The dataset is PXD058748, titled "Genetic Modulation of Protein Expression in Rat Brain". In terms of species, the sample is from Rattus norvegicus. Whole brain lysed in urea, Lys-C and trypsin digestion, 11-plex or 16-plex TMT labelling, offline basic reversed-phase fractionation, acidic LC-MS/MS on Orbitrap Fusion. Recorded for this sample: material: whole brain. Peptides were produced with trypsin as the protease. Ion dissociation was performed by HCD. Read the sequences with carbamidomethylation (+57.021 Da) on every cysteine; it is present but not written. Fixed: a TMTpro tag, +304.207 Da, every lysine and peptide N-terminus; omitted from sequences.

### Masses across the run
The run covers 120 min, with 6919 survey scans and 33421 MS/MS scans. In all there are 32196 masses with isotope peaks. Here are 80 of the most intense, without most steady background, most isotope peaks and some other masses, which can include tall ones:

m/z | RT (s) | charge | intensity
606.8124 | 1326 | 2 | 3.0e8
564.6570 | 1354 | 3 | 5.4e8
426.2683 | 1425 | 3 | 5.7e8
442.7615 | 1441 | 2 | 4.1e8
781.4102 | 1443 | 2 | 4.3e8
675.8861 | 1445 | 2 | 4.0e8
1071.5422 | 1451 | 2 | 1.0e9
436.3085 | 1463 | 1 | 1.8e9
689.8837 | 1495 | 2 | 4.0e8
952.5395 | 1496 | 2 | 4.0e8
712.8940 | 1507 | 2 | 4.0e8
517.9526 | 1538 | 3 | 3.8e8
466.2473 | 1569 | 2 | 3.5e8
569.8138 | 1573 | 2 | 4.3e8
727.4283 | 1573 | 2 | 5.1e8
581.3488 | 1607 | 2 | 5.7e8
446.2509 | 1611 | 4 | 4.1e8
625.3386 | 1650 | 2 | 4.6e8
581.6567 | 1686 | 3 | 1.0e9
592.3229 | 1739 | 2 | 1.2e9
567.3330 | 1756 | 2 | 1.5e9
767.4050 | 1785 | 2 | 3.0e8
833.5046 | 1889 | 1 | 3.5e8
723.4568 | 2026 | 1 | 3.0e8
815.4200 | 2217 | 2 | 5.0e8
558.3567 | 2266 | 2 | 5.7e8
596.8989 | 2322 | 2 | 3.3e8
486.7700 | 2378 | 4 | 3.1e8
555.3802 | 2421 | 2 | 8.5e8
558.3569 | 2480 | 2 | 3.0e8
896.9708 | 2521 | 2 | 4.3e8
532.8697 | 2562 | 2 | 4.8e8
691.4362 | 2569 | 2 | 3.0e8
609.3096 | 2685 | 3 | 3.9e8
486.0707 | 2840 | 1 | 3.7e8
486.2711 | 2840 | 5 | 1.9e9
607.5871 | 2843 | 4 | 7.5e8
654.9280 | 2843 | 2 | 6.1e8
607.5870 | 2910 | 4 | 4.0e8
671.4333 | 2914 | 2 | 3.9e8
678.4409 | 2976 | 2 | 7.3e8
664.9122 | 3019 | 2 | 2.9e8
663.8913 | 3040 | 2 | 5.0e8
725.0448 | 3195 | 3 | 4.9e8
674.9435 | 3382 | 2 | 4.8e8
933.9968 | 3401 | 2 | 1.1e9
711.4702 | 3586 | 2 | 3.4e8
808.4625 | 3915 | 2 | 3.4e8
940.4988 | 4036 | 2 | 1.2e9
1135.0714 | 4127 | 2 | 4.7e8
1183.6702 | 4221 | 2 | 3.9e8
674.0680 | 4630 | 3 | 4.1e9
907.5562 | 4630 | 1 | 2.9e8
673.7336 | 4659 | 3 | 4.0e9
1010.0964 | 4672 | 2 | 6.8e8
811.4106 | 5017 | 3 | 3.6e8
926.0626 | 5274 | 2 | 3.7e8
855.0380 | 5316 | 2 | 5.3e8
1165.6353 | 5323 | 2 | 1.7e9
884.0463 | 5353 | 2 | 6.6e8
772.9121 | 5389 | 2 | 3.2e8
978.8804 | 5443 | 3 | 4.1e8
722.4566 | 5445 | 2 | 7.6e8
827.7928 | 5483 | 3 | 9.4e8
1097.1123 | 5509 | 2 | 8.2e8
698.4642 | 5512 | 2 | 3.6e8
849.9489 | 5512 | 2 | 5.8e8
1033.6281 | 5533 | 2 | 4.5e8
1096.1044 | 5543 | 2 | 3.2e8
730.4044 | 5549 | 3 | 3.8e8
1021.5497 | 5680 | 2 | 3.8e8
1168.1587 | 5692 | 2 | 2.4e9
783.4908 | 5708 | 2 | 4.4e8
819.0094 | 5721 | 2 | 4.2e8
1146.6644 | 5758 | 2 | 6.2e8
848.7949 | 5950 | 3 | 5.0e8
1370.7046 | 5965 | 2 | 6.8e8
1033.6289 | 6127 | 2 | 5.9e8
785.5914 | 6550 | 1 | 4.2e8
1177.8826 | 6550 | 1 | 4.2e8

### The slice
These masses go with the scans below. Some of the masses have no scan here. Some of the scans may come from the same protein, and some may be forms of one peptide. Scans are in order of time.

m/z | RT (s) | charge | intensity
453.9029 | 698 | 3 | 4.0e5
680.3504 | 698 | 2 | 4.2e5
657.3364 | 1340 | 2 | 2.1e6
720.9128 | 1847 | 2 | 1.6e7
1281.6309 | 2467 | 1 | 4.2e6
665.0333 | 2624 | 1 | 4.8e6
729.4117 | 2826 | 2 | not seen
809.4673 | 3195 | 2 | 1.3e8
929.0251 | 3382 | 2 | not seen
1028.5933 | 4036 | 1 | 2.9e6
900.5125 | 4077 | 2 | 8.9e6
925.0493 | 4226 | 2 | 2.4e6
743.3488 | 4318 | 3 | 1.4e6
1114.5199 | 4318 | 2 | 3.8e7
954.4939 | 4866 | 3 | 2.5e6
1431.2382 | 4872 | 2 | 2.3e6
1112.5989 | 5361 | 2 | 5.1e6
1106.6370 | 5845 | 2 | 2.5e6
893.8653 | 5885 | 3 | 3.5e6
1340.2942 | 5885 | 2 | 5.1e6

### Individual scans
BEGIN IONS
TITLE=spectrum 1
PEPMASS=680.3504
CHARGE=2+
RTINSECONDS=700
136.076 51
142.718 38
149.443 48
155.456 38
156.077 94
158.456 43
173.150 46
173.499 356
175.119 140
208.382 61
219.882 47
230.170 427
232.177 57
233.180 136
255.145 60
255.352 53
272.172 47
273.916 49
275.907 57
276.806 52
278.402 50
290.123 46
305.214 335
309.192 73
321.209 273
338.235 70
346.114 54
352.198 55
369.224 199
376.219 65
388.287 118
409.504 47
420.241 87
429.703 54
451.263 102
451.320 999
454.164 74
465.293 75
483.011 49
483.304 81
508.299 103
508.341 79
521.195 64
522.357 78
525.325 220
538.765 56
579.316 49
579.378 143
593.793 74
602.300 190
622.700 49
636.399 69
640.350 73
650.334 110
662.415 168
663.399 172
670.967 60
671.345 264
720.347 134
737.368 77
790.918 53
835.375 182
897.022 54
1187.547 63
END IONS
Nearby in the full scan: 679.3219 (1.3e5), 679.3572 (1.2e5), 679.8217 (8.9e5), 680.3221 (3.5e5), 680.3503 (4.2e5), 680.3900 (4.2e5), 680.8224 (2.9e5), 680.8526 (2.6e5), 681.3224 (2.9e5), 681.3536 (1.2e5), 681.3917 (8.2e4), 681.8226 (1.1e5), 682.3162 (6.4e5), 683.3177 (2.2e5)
Candidate: NADDDRPPR
Match probability: 98%
Source protein: Eukaryotic translation initiation factor 3 subunit A (Eif3a, Q1JU68)
Peak annotations: 175.119: y1, 272.172: y2, 369.224: y3, 525.325: y4, 640.350: y5, 720.347: b4, 835.375: b5, 255.145: y2-NH3, 352.198: y3-NH3, 508.299: y4-NH3, 737.368: y6-H2O, 671.345: p-H2O²⁺, 305.214: intact tag

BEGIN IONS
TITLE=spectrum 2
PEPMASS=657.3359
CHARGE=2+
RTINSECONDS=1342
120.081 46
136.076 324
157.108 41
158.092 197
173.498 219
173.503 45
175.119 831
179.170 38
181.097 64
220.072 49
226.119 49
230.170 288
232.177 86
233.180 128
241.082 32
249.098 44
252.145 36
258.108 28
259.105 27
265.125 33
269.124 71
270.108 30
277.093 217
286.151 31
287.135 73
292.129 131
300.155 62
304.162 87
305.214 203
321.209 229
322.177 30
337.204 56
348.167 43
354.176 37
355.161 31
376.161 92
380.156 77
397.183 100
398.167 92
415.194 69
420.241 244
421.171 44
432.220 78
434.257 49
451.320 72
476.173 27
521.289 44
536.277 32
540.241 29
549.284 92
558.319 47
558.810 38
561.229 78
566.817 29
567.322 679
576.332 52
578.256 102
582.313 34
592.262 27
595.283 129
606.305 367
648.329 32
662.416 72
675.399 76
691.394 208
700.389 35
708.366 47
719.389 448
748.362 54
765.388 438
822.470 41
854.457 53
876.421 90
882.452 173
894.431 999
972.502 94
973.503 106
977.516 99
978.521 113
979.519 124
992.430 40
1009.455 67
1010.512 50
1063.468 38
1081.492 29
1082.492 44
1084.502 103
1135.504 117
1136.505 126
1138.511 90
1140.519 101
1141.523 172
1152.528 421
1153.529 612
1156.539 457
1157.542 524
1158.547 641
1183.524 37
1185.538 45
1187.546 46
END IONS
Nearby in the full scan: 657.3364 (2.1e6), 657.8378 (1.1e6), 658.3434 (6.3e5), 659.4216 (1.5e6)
Candidate: DEGIYQER
Match probability: 99%
Source protein: ADP-ribose glycohydrolase MACROD1 (Macrod1, Q8K4G6)
Peak annotations: 175.119: y1, 304.162: y2, 432.220: y3, 595.283: y4, 708.366: y5, 765.388: y6, 894.431: y7, 420.241: b1, 549.284: b2, 606.305: b3, 719.389: b4, 882.452: b5, 1010.512: b6, 157.108: y1-H2O, 158.092: y1-NH3, 286.151: y2-H2O, 287.135: y2-NH3, 415.194: y3-NH3, 578.256: y4-NH3, 748.362: y6-NH3, 876.421: y7-H2O, 521.289: a2, 691.394: a4, 854.457: a5, 648.329: p-H2O²⁺, 300.155: internal EGI, 421.171: internal YQE, 136.076: immonium Y, 305.214: intact tag

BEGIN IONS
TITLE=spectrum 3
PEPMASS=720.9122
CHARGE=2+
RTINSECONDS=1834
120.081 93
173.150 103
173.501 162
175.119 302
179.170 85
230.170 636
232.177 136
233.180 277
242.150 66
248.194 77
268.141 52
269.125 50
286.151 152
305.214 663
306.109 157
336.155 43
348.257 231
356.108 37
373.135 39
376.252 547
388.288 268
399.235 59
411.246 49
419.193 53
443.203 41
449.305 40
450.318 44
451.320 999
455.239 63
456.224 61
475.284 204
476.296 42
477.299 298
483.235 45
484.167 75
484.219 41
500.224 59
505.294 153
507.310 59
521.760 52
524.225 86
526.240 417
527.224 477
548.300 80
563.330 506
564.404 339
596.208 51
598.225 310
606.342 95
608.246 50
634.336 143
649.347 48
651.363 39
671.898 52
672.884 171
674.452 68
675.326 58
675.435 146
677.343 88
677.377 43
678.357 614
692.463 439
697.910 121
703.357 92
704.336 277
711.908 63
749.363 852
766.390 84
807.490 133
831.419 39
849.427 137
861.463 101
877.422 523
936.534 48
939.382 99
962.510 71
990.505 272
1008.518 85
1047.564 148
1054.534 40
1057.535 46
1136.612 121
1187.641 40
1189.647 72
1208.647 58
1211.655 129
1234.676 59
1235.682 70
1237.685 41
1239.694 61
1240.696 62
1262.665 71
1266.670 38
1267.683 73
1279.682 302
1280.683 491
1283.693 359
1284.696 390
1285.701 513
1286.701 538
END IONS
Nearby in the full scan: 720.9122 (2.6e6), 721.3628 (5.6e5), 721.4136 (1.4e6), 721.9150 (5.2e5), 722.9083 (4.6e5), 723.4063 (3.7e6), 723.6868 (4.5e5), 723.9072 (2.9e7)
Candidate: EAEDQLK
Match probability: 60%
Competing matches: AEEDQLK (35%)
Source protein: DENN domain containing 2A (Dennd2a, A0ABK0LYI0), if the peptide is right
Peak annotations (top candidate): 451.320: y1, 564.404: y2, 692.463: y3, 807.490: y4, 936.534: y5, 505.294: b2, 634.336: b3, 749.363: b4, 877.422: b5, 990.505: b6, 674.452: y3-H2O, 675.435: y3-NH3, 477.299: a2, 606.342: a3, 849.427: a5, 962.510: a6, 711.908: p-H2O²⁺, 373.135: internal EDQ, 305.214: intact tag

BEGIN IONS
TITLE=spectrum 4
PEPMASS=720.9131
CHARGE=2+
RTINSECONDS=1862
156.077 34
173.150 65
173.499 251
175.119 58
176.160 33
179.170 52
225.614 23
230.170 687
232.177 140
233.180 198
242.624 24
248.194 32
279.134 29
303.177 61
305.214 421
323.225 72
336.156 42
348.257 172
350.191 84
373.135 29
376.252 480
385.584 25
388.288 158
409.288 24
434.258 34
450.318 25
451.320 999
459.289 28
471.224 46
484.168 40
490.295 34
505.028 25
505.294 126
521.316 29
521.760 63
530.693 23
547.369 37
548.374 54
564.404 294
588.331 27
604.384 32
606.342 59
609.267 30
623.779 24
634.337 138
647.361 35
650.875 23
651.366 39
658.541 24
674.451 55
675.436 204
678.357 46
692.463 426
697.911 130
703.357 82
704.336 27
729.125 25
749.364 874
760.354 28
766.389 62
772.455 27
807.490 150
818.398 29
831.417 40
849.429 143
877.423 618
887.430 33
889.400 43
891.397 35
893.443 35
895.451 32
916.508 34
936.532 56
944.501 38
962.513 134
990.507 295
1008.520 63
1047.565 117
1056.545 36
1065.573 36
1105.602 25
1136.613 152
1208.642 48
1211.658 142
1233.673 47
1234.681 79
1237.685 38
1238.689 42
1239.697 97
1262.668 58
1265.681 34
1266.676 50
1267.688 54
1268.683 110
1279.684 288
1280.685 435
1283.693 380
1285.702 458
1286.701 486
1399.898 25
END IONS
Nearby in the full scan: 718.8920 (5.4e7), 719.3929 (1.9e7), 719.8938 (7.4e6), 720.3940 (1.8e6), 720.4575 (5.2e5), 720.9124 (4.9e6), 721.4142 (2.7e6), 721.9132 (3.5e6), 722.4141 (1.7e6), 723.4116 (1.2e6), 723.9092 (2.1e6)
Candidate: EAEDQLK
Match probability: 99%
Source protein: DENN domain containing 2A (Dennd2a, A0ABK0LYI0)
Peak annotations: 451.320: y1, 564.404: y2, 692.463: y3, 807.490: y4, 936.532: y5, 434.258: b1, 505.294: b2, 634.337: b3, 749.364: b4, 877.423: b5, 990.507: b6, 674.451: y3-H2O, 675.436: y3-NH3, 606.342: a3, 849.429: a5, 962.513: a6, 373.135: internal EDQ, 305.214: intact tag

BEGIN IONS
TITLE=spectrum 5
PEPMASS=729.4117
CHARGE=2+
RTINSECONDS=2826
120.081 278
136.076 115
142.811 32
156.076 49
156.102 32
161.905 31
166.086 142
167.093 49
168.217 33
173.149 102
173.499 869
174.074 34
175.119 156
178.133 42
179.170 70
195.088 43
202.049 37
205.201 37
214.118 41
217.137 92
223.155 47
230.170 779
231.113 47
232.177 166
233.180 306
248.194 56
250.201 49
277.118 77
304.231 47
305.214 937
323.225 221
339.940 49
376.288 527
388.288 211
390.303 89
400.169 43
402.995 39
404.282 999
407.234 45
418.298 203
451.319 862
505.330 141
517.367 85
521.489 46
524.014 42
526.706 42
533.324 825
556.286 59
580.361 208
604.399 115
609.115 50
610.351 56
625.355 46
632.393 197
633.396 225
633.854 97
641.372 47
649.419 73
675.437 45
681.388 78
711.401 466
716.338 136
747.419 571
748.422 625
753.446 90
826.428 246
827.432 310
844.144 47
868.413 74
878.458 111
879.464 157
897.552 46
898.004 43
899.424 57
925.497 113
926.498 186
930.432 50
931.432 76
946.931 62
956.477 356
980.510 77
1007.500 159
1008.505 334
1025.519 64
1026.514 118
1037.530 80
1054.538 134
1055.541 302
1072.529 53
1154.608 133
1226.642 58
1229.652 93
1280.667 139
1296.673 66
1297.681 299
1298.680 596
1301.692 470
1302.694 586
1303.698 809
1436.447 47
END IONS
Candidate: VEVDMEK
Match probability: 99%
Source protein: Vesicle-fusing ATPase (Nsf, Q9QUL6) (or a close relative)
Peak annotations: 451.319: y1, 580.361: y2, 711.401: y3, 826.428: y4, 925.497: y5, 1054.538: y6, 404.282: b1, 533.324: b2, 632.393: b3, 747.419: b4, 878.458: b5, 1007.500: b6, 376.288: a1, 505.330: a2, 604.399: a3, 305.214: intact tag

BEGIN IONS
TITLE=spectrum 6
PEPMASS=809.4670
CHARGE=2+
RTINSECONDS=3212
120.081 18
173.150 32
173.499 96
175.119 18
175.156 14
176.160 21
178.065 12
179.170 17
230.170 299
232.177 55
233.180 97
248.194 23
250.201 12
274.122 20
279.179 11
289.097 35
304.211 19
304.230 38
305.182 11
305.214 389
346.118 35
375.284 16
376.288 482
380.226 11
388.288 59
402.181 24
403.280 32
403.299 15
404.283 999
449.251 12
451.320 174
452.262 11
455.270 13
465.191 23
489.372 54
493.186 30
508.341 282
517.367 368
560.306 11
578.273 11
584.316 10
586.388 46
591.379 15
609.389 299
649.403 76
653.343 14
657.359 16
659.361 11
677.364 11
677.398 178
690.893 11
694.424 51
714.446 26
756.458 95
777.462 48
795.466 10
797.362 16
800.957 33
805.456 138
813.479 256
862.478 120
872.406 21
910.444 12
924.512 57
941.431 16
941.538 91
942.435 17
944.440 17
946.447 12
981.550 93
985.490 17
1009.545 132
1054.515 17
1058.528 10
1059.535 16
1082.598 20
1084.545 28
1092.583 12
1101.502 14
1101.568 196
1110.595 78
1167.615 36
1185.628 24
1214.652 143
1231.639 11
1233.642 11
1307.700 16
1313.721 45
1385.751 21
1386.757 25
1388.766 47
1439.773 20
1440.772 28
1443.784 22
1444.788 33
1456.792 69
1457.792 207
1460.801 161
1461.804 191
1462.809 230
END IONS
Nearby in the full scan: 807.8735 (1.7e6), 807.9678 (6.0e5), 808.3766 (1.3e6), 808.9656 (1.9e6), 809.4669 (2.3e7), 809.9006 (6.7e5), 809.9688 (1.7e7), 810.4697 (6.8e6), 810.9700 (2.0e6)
Candidate: VICQGFTGK
Match probability: 99%
Source protein: Succinate--CoA ligase [ADP/GDP-forming] subunit alpha, mitochondrial (Suclg1, P13086)
Peak annotations: 451.320: y1, 508.341: y2, 609.389: y3, 756.458: y4, 813.479: y5, 941.538: y6, 1101.568: y7, 1214.652: y8, 404.283: b1, 517.367: b2, 677.398: b3, 805.456: b4, 862.478: b5, 1009.545: b6, 1110.595: b7, 1167.615: b8, 591.379: y3-H2O, 795.466: y5-H2O, 924.512: y6-NH3, 1084.545: y7-NH3, 1092.583: b7-H2O, 376.288: a1, 489.372: a2, 649.403: a3, 777.462: a4, 981.550: a6, 1082.598: a7, 800.957: p-NH3²⁺, 274.122: internal IC, 289.097: internal CQ, 346.118: internal CQG, 402.181: internal ICQ, 493.186: internal CQGF, 120.081: immonium F, 305.214: intact tag

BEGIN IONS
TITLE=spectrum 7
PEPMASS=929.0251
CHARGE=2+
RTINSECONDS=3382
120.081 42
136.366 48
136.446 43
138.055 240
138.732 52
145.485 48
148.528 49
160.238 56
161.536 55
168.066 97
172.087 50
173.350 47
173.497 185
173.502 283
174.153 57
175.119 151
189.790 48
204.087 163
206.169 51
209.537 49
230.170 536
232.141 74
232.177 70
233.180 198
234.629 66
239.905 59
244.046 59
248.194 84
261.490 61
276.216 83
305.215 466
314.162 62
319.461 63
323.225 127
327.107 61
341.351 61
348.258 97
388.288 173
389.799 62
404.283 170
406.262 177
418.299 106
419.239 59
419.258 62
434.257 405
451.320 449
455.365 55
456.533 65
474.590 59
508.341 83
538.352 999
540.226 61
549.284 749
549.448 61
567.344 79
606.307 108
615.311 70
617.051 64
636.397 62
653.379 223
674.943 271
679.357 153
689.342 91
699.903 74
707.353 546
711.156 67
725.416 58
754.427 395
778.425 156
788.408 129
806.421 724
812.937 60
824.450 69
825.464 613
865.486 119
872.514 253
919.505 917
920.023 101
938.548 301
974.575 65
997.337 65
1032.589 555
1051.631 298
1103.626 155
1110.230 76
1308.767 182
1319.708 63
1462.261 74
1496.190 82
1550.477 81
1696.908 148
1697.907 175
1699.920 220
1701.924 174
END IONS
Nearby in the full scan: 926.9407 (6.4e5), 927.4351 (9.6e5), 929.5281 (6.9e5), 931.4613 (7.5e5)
Candidate: EDGTVLLATDSK
Match probability: 99%
Source protein: Nuclear receptor subfamily 2 group C member 2 (Nr2c2, P55094)
Peak annotations: 451.320: y1, 538.352: y2, 653.379: y3, 754.427: y4, 825.464: y5, 938.548: y6, 1051.631: y7, 1308.767: y10, 434.257: b1, 549.284: b2, 606.307: b3, 707.353: b4, 806.421: b5, 919.505: b6, 1032.589: b7, 1103.626: b8, 1319.708: b10, 567.344: y8-NH3²⁺, 689.342: b4-H2O, 788.408: b5-H2O, 406.262: a1, 679.357: a4, 778.425: a5, 920.023: p-H2O²⁺, 305.215: intact tag

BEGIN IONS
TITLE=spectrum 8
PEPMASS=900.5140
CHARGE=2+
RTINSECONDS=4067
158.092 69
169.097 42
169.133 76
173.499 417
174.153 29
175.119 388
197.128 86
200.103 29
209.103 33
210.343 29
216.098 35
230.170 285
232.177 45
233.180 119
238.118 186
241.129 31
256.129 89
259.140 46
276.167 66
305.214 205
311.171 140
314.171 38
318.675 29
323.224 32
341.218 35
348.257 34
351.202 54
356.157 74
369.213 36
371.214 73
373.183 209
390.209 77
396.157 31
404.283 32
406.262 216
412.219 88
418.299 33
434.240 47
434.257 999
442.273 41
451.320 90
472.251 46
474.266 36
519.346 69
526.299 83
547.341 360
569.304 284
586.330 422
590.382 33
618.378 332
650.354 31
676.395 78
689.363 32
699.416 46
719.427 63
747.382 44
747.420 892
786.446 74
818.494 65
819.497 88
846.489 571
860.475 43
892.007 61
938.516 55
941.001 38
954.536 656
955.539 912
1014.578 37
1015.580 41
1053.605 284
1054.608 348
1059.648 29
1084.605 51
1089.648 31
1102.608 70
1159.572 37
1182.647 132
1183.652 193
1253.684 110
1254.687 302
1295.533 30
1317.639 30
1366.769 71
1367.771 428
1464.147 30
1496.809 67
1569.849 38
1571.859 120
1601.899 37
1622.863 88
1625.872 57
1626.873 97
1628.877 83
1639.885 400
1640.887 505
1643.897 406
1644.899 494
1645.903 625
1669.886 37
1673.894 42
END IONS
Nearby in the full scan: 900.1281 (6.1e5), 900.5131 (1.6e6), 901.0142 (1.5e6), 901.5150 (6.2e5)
Candidate: ELAEVPASIPVNTR
Match probability: 99%
Source protein: Leucine-rich repeat-containing protein 4B (Lrrc4b, P0CC10)
Peak annotations: 175.119: y1, 276.167: y2, 390.209: y3, 586.330: y5, 699.416: y6, 786.446: y7, 954.536: y9, 1053.605: y10, 1182.647: y11, 1253.684: y12, 1366.769: y13, 434.257: b1, 547.341: b2, 618.378: b3, 747.420: b4, 846.489: b5, 1014.578: b7, 158.092: y1-NH3, 259.140: y2-NH3, 373.183: y3-NH3, 472.251: y4-NH3, 569.304: y5-NH3, 406.262: a1, 519.346: a2, 590.382: a3, 719.427: a4, 818.494: a5, 892.007: p-NH3²⁺, 169.097: internal PA, 169.133: internal VP-CO, 197.128: internal VP, 216.098: internal NT, 238.118: internal PAS-H2O, 256.129: internal PAS, 311.171: internal PVN, 314.171: internal LAE, 369.213: internal PASI, 412.219: internal PVNT, 305.214: intact tag, 1015.580: b7 M+1, 1054.608: y10 M+1, 1183.652: y11 M+1

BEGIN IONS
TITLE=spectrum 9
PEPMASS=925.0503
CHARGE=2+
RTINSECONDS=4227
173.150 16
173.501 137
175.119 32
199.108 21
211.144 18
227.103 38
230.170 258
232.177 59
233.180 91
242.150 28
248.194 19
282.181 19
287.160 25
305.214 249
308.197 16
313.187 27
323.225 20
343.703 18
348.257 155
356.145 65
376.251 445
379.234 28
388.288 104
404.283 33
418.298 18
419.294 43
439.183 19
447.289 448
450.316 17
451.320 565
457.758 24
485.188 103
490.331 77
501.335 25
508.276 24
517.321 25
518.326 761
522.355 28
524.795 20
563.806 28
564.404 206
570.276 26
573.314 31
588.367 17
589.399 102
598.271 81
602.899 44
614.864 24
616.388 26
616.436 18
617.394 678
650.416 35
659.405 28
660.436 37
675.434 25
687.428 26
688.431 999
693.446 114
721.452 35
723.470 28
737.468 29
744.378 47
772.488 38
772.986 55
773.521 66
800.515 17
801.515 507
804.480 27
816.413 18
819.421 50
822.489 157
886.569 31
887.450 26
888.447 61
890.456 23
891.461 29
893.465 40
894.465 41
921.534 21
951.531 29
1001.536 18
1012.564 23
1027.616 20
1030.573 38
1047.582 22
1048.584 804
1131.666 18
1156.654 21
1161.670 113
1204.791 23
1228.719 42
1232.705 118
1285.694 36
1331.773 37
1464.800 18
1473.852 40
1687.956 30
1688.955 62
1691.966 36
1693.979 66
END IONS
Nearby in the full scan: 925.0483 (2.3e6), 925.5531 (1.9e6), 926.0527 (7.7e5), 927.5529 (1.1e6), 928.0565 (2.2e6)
Candidate: AAAVALPEEELK
Match probability: 99%
Source protein: Rab3 GTPase-activating protein catalytic subunit (Fragments) (Rab3gap1, P69735)
Peak annotations: 451.320: y1, 564.404: y2, 693.446: y3, 822.489: y4, 951.531: y5, 1048.584: y6, 524.795: y6²⁺, 1161.670: y7, 1232.705: y8, 1331.773: y9, 1473.852: y11, 376.251: b1, 447.289: b2, 518.326: b3, 617.394: b4, 688.431: b5, 801.515: b6, 1027.616: b8, 1156.654: b9, 1285.694: b10, 675.434: y3-H2O, 804.480: y4-H2O, 1030.573: y6-H2O, 348.257: a1, 419.294: a2, 490.331: a3, 589.399: a4, 660.436: a5, 773.521: a6, 199.108: internal PE-CO, 211.144: internal LP, 227.103: internal PE, 242.150: internal AAV, 282.181: internal ALP, 313.187: internal AAVA, 356.145: internal PEE, 485.188: internal PEEE, 598.271: internal PEEEL, 305.214: intact tag

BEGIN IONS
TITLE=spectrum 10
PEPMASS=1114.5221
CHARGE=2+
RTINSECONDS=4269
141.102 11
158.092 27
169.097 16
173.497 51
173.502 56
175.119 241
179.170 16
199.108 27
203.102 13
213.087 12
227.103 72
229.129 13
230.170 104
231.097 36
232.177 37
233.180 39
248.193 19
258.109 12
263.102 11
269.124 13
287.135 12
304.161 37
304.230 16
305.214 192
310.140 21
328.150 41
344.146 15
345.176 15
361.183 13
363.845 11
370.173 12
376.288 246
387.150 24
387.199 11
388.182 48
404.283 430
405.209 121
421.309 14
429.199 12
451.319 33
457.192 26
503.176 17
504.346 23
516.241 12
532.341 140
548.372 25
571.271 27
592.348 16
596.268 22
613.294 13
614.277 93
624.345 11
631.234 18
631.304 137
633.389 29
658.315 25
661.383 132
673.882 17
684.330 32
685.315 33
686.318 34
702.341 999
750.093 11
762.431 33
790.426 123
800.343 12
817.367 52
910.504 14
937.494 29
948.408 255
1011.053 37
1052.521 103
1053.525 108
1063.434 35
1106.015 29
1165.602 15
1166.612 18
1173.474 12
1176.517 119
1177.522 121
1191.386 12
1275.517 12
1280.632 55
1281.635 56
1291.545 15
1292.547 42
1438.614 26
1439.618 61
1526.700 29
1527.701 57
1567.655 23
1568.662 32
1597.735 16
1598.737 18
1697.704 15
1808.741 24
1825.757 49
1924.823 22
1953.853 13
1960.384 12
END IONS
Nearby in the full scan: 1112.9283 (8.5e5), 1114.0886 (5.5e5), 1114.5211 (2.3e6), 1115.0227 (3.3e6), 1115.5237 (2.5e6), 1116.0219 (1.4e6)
Candidate: VQEEFDIDMDAPETER
Match probability: 99%
Source protein: Calmodulin regulator protein PCP4 (Pcp4, P63055)
Peak annotations: 175.119: y1, 304.161: y2, 405.209: y3, 631.304: y5, 702.341: y6, 817.367: y7, 948.408: y8, 1063.434: y9, 1176.517: y10, 1291.545: y11, 1438.614: y12, 1567.655: y13, 404.283: b1, 532.341: b2, 661.383: b3, 790.426: b4, 937.494: b5, 1052.521: b6, 1165.602: b7, 1280.632: b8, 1526.700: b10, 1597.735: b11, 158.092: y1-NH3, 287.135: y2-NH3, 387.199: y3-H2O, 388.182: y3-NH3, 516.241: y4-H2O, 613.294: y5-H2O, 614.277: y5-NH3, 684.330: y6-H2O, 685.315: y6-NH3, 800.343: y7-NH3, 376.288: a1, 504.346: a2, 633.389: a3, 762.431: a4, 1106.015: p-NH3²⁺, 141.102: internal AP-CO, 169.097: internal AP, 199.108: internal PE-CO, 203.102: internal ET-CO, 213.087: internal ET-H2O, 227.103: internal PE, 231.097: internal ET, 258.109: internal QE, 263.102: internal FD, 310.140: internal PET-H2O, 328.150: internal PET, 344.146: internal DID, 387.150: internal QEE, 457.192: internal PETE, 305.214: intact tag, 1053.525: b6 M+1, 1166.612: b7 M+1, 1177.522: y10 M+1, 1281.635: b8 M+1, 1568.662: y13 M+1, 1598.737: b11 M+1

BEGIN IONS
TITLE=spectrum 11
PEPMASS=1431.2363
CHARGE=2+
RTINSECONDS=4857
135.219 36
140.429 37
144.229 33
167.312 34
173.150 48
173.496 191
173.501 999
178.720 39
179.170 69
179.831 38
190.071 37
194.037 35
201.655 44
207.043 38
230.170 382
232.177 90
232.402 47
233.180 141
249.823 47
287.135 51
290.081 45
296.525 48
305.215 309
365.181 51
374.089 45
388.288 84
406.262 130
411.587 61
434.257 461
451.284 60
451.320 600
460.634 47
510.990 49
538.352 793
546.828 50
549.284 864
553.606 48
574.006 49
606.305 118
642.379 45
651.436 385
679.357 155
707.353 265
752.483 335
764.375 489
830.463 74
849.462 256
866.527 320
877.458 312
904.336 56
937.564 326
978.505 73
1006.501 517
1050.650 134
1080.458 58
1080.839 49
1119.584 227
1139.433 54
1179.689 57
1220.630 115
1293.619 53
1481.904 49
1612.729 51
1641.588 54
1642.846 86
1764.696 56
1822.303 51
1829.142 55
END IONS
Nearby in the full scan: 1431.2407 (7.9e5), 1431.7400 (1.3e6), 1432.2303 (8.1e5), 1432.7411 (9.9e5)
Candidate: EDGTGIELTGTGSCEIANTLSK
Match probability: 99%
Source protein: Alpha-1-macroglobulin (A1m, Q63041)
Peak annotations: 451.320: y1, 538.352: y2, 651.436: y3, 752.483: y4, 866.527: y5, 937.564: y6, 1050.650: y7, 1179.689: y8, 434.257: b1, 549.284: b2, 606.305: b3, 707.353: b4, 764.375: b5, 877.458: b6, 1006.501: b7, 1119.584: b8, 1220.630: b9, 406.262: a1, 679.357: a4, 849.462: a6, 978.505: a7, 287.135: internal ANT, 290.081: internal CE, 305.215: intact tag

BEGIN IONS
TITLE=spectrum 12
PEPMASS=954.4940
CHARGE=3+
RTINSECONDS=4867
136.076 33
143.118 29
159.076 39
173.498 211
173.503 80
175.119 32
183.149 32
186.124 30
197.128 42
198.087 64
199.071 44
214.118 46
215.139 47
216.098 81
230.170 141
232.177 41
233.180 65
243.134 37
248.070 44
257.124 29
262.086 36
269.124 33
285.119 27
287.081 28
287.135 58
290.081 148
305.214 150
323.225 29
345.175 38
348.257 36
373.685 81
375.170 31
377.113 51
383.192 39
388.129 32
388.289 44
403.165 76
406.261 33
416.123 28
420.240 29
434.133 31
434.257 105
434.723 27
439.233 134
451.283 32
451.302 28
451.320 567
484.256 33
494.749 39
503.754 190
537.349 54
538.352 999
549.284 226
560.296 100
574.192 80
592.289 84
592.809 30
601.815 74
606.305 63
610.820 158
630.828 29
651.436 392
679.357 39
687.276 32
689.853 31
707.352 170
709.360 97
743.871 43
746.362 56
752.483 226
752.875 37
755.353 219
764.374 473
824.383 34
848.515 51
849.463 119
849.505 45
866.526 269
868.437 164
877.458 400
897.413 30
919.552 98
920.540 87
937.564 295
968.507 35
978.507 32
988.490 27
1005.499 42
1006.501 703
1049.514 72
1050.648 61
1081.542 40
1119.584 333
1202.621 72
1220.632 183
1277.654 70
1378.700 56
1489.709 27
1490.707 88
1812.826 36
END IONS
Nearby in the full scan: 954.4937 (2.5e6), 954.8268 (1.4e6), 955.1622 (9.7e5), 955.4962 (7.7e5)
The same neutral mass as scan 11, in a different charge state and at about the same time. Recurring here: scan 11's b9, y1, y2, y3, y4, y5, y6 and y7.
Candidate: EDGTGIELTGTGSCEIANTLSK
Match probability: 99%
Source protein: Alpha-1-macroglobulin (A1m, Q63041)
Peak annotations: 451.320: y1, 538.352: y2, 651.436: y3, 752.483: y4, 866.526: y5, 937.564: y6, 1050.648: y7, 434.257: b1, 549.284: b2, 606.305: b3, 707.352: b4, 764.374: b5, 877.458: b6, 1006.501: b7, 1119.584: b8, 1220.632: b9, 1277.654: b10, 1378.700: b11, 848.515: y5-H2O, 849.505: y5-NH3, 919.552: y6-H2O, 920.540: y6-NH3, 746.362: b5-H2O, 988.490: b7-H2O, 1202.621: b9-H2O, 406.261: a1, 679.357: a4, 849.463: a6, 978.507: a7, 159.076: internal GT, 197.128: internal LT-H2O, 198.087: internal NT-H2O, 215.139: internal LT, 216.098: internal NT, 243.134: internal IE, 248.070: internal SC, 262.086: internal CE-CO, 269.124: internal ANT-H2O, 287.135: internal ANT, 290.081: internal CE, 377.113: internal SCE, 403.165: internal CEI, 434.133: internal GSCE, 305.214: intact tag

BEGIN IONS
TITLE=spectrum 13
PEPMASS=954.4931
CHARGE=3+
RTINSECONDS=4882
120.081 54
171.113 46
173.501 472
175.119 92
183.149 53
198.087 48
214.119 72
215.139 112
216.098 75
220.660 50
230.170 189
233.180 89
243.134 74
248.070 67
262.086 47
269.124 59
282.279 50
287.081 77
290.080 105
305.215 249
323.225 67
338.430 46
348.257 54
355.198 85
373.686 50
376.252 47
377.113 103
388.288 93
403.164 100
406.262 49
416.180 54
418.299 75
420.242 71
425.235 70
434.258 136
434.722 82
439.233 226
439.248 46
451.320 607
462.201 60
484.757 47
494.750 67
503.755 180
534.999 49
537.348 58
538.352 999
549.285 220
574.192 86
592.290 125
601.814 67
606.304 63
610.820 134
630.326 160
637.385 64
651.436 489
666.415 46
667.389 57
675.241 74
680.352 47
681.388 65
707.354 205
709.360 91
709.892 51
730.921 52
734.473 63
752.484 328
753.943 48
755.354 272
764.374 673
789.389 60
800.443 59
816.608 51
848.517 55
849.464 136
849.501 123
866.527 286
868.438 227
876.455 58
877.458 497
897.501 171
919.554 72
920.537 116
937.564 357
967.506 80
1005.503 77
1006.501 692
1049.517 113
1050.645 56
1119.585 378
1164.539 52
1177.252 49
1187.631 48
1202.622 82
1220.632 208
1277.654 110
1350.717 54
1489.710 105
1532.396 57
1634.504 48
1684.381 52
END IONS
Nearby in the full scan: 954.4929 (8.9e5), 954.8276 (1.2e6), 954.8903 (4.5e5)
Same neutral mass as scan 11, at another charge and at about the same time. Recurring here: scan 11's b9, y1, y2, y3, y4, y5, y6 and y7.
Candidate: EDGTGIELTGTGSCEIANTLSK
Match probability: 99%
Source protein: Alpha-1-macroglobulin (A1m, Q63041)
Peak annotations: 451.320: y1, 538.352: y2, 651.436: y3, 752.484: y4, 866.527: y5, 937.564: y6, 1050.645: y7, 434.258: b1, 549.285: b2, 606.304: b3, 707.354: b4, 764.374: b5, 877.458: b6, 1006.501: b7, 1119.585: b8, 1220.632: b9, 1277.654: b10, 734.473: y4-H2O, 848.517: y5-H2O, 849.501: y5-NH3, 919.554: y6-H2O, 920.537: y6-NH3, 1202.622: b9-H2O, 406.262: a1, 849.464: a6, 171.113: internal GI, 198.087: internal NT-H2O, 215.139: internal LT, 216.098: internal NT, 243.134: internal IE, 248.070: internal SC, 262.086: internal CE-CO, 290.080: internal CE, 377.113: internal SCE, 403.164: internal CEI, 305.215: intact tag

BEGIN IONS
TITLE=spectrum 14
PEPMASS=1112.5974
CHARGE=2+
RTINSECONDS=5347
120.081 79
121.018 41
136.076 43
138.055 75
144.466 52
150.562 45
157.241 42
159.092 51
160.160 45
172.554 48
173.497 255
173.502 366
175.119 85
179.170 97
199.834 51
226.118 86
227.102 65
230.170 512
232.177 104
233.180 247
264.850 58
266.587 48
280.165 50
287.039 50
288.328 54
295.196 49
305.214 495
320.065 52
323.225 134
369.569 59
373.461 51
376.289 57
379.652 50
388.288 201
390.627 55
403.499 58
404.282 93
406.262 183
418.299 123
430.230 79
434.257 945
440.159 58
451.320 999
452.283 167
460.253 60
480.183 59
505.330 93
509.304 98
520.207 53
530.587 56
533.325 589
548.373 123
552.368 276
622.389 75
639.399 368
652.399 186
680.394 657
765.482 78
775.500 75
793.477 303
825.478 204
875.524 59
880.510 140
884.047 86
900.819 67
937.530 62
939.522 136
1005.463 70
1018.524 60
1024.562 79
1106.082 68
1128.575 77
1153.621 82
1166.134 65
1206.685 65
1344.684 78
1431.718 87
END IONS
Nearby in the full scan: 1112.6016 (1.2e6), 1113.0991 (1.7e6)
Candidate: EVFISGSFNNWSTK
Match probability: 99%
Source protein: 5'-AMP-activated protein kinase subunit beta-2 (Prkab2, Q9QZH4)
Peak annotations: 451.320: y1, 552.368: y2, 639.399: y3, 825.478: y4, 939.522: y5, 1344.684: y9, 1431.718: y10, 434.257: b1, 533.325: b2, 680.394: b3, 793.477: b4, 880.510: b5, 937.530: b6, 1024.562: b7, 1153.621: b8-H2O, 406.262: a1, 505.330: a2, 652.399: a3, 765.482: a4, 120.081: immonium F, 159.092: immonium W, 305.214: intact tag

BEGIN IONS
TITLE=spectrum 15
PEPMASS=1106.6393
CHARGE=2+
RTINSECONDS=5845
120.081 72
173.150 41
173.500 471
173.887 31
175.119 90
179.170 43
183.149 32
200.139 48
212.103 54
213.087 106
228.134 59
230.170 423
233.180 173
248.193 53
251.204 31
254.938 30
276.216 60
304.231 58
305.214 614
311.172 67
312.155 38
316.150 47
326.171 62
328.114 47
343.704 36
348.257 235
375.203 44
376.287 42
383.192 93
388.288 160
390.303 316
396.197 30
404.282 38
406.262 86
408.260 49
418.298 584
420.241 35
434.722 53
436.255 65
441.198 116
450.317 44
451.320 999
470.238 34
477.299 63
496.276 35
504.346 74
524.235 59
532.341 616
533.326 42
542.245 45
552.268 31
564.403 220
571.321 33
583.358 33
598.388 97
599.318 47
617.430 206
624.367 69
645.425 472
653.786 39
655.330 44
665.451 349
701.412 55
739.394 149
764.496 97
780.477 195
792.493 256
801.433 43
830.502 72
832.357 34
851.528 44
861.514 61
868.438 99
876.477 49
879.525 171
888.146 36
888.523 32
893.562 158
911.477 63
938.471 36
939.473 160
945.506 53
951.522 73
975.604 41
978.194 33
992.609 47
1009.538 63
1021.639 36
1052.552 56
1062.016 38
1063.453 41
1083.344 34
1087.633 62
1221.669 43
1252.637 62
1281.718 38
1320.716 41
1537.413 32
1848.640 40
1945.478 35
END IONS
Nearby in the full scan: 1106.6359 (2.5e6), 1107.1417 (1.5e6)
Candidate: LNLFSLDPDIDTLK
Match probability: 99%
Source protein: Dedicator of cytokinesis 10 (Dock10, A0ABK0KZN9)
Peak annotations: 451.320: y1, 564.403: y2, 665.451: y3, 780.477: y4, 893.562: y5, 418.298: b1, 532.341: b2, 645.425: b3, 792.493: b4, 879.525: b5, 992.609: b6, 1087.633: y7-H2O, 861.514: b5-H2O, 390.303: a1, 504.346: a2, 617.430: a3, 764.496: a4, 851.528: a5, 200.139: internal NL-CO, 213.087: internal DP, 228.134: internal NL, 316.150: internal SLD, 326.171: internal LDP, 328.114: internal DPD, 375.203: internal NLF, 441.198: internal LDPD, 542.245: internal PDIDT, 655.330: internal PDIDTL, 120.081: immonium F, 305.214: intact tag

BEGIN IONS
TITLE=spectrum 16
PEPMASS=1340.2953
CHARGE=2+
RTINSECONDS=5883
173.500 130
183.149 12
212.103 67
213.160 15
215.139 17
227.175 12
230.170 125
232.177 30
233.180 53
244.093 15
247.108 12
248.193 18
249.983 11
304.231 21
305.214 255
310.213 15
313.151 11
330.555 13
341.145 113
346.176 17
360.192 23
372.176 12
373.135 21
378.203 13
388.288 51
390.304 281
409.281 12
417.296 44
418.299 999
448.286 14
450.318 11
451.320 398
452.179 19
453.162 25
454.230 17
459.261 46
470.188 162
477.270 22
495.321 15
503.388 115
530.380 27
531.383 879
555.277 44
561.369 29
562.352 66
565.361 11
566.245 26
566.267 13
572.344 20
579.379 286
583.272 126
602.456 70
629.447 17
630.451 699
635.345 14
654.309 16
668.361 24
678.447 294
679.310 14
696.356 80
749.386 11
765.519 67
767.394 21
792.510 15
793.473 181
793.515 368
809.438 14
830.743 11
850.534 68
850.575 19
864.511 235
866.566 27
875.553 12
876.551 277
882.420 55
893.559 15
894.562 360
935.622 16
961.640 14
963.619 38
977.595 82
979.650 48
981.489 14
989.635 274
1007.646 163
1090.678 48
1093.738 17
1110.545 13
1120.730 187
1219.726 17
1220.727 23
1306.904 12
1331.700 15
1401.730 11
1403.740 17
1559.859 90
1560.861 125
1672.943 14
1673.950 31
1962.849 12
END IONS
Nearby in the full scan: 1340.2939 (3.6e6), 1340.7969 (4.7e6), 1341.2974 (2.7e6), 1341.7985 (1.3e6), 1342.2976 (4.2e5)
Candidate: LIVYTILPNEELIADVQK
Match probability: 99%
Source protein: Alpha-1-macroglobulin (A1m, Q63041)
Peak annotations: 451.320: y1, 579.379: y2, 678.447: y3, 793.473: y4, 864.511: y5, 977.595: y6, 1090.678: y7, 1219.726: y8, 1559.859: y11, 1672.943: y12, 418.299: b1, 531.383: b2, 630.451: b3, 793.515: b4, 894.562: b5, 1007.646: b6, 1120.730: b7, 561.369: y2-H2O, 562.352: y2-NH3, 876.551: b5-H2O, 989.635: b6-H2O, 390.304: a1, 503.388: a2, 602.456: a3, 765.519: a4, 866.566: a5, 979.650: a6, 212.103: internal PN, 213.160: internal IV, 215.139: internal TI, 227.175: internal IL, 244.093: internal NE, 341.145: internal PNE, 360.192: internal YTI-H2O, 372.176: internal EEL, 373.135: internal NEE, 378.203: internal YTI, 454.230: internal LPNE, 470.188: internal PNEE, 477.270: internal IVYT, 583.272: internal PNEEL, 696.356: internal PNEELI, 305.214: intact tag, 1220.727: y8 M+1, 1560.861: y11 M+1

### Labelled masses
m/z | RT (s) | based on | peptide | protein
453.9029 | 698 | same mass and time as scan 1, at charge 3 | NADDDRPPR | Eif3a
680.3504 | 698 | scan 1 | NADDDRPPR | Eif3a
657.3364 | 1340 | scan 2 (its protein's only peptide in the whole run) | DEGIYQER | Macrod1 (rests on one peptide)
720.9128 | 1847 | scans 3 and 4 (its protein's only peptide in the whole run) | EAEDQLK | Dennd2a (rests on one peptide)
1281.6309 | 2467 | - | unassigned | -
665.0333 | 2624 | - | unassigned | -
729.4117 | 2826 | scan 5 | VEVDMEK | Nsf (or a close relative)
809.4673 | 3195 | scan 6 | VICQGFTGK | Suclg1
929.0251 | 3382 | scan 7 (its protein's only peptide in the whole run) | EDGTVLLATDSK | Nr2c2 (rests on one peptide)
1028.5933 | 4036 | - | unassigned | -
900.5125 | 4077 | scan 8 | ELAEVPASIPVNTR | Lrrc4b
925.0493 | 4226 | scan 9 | AAAVALPEEELK | Rab3gap1
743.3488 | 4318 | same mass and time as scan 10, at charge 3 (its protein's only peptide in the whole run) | VQEEFDIDMDAPETER | Pcp4 (rests on one peptide)
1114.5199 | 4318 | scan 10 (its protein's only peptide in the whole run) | VQEEFDIDMDAPETER | Pcp4 (rests on one peptide)
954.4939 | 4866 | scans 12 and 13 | EDGTGIELTGTGSCEIANTLSK | A1m
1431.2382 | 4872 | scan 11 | EDGTGIELTGTGSCEIANTLSK | A1m
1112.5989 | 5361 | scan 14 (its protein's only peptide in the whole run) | EVFISGSFNNWSTK | Prkab2 (rests on one peptide)
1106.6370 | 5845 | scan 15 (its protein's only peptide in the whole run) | LNLFSLDPDIDTLK | Dock10 (rests on one peptide)
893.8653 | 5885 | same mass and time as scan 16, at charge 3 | LIVYTILPNEELIADVQK | A1m
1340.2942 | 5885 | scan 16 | LIVYTILPNEELIADVQK | A1m

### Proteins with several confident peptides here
- Scans 11, 12, 13 and 16: 2 peptides of Alpha-1-macroglobulin (A1m, Q63041). These scans cover residues 327-348 and 539-556 of its 1500 residues.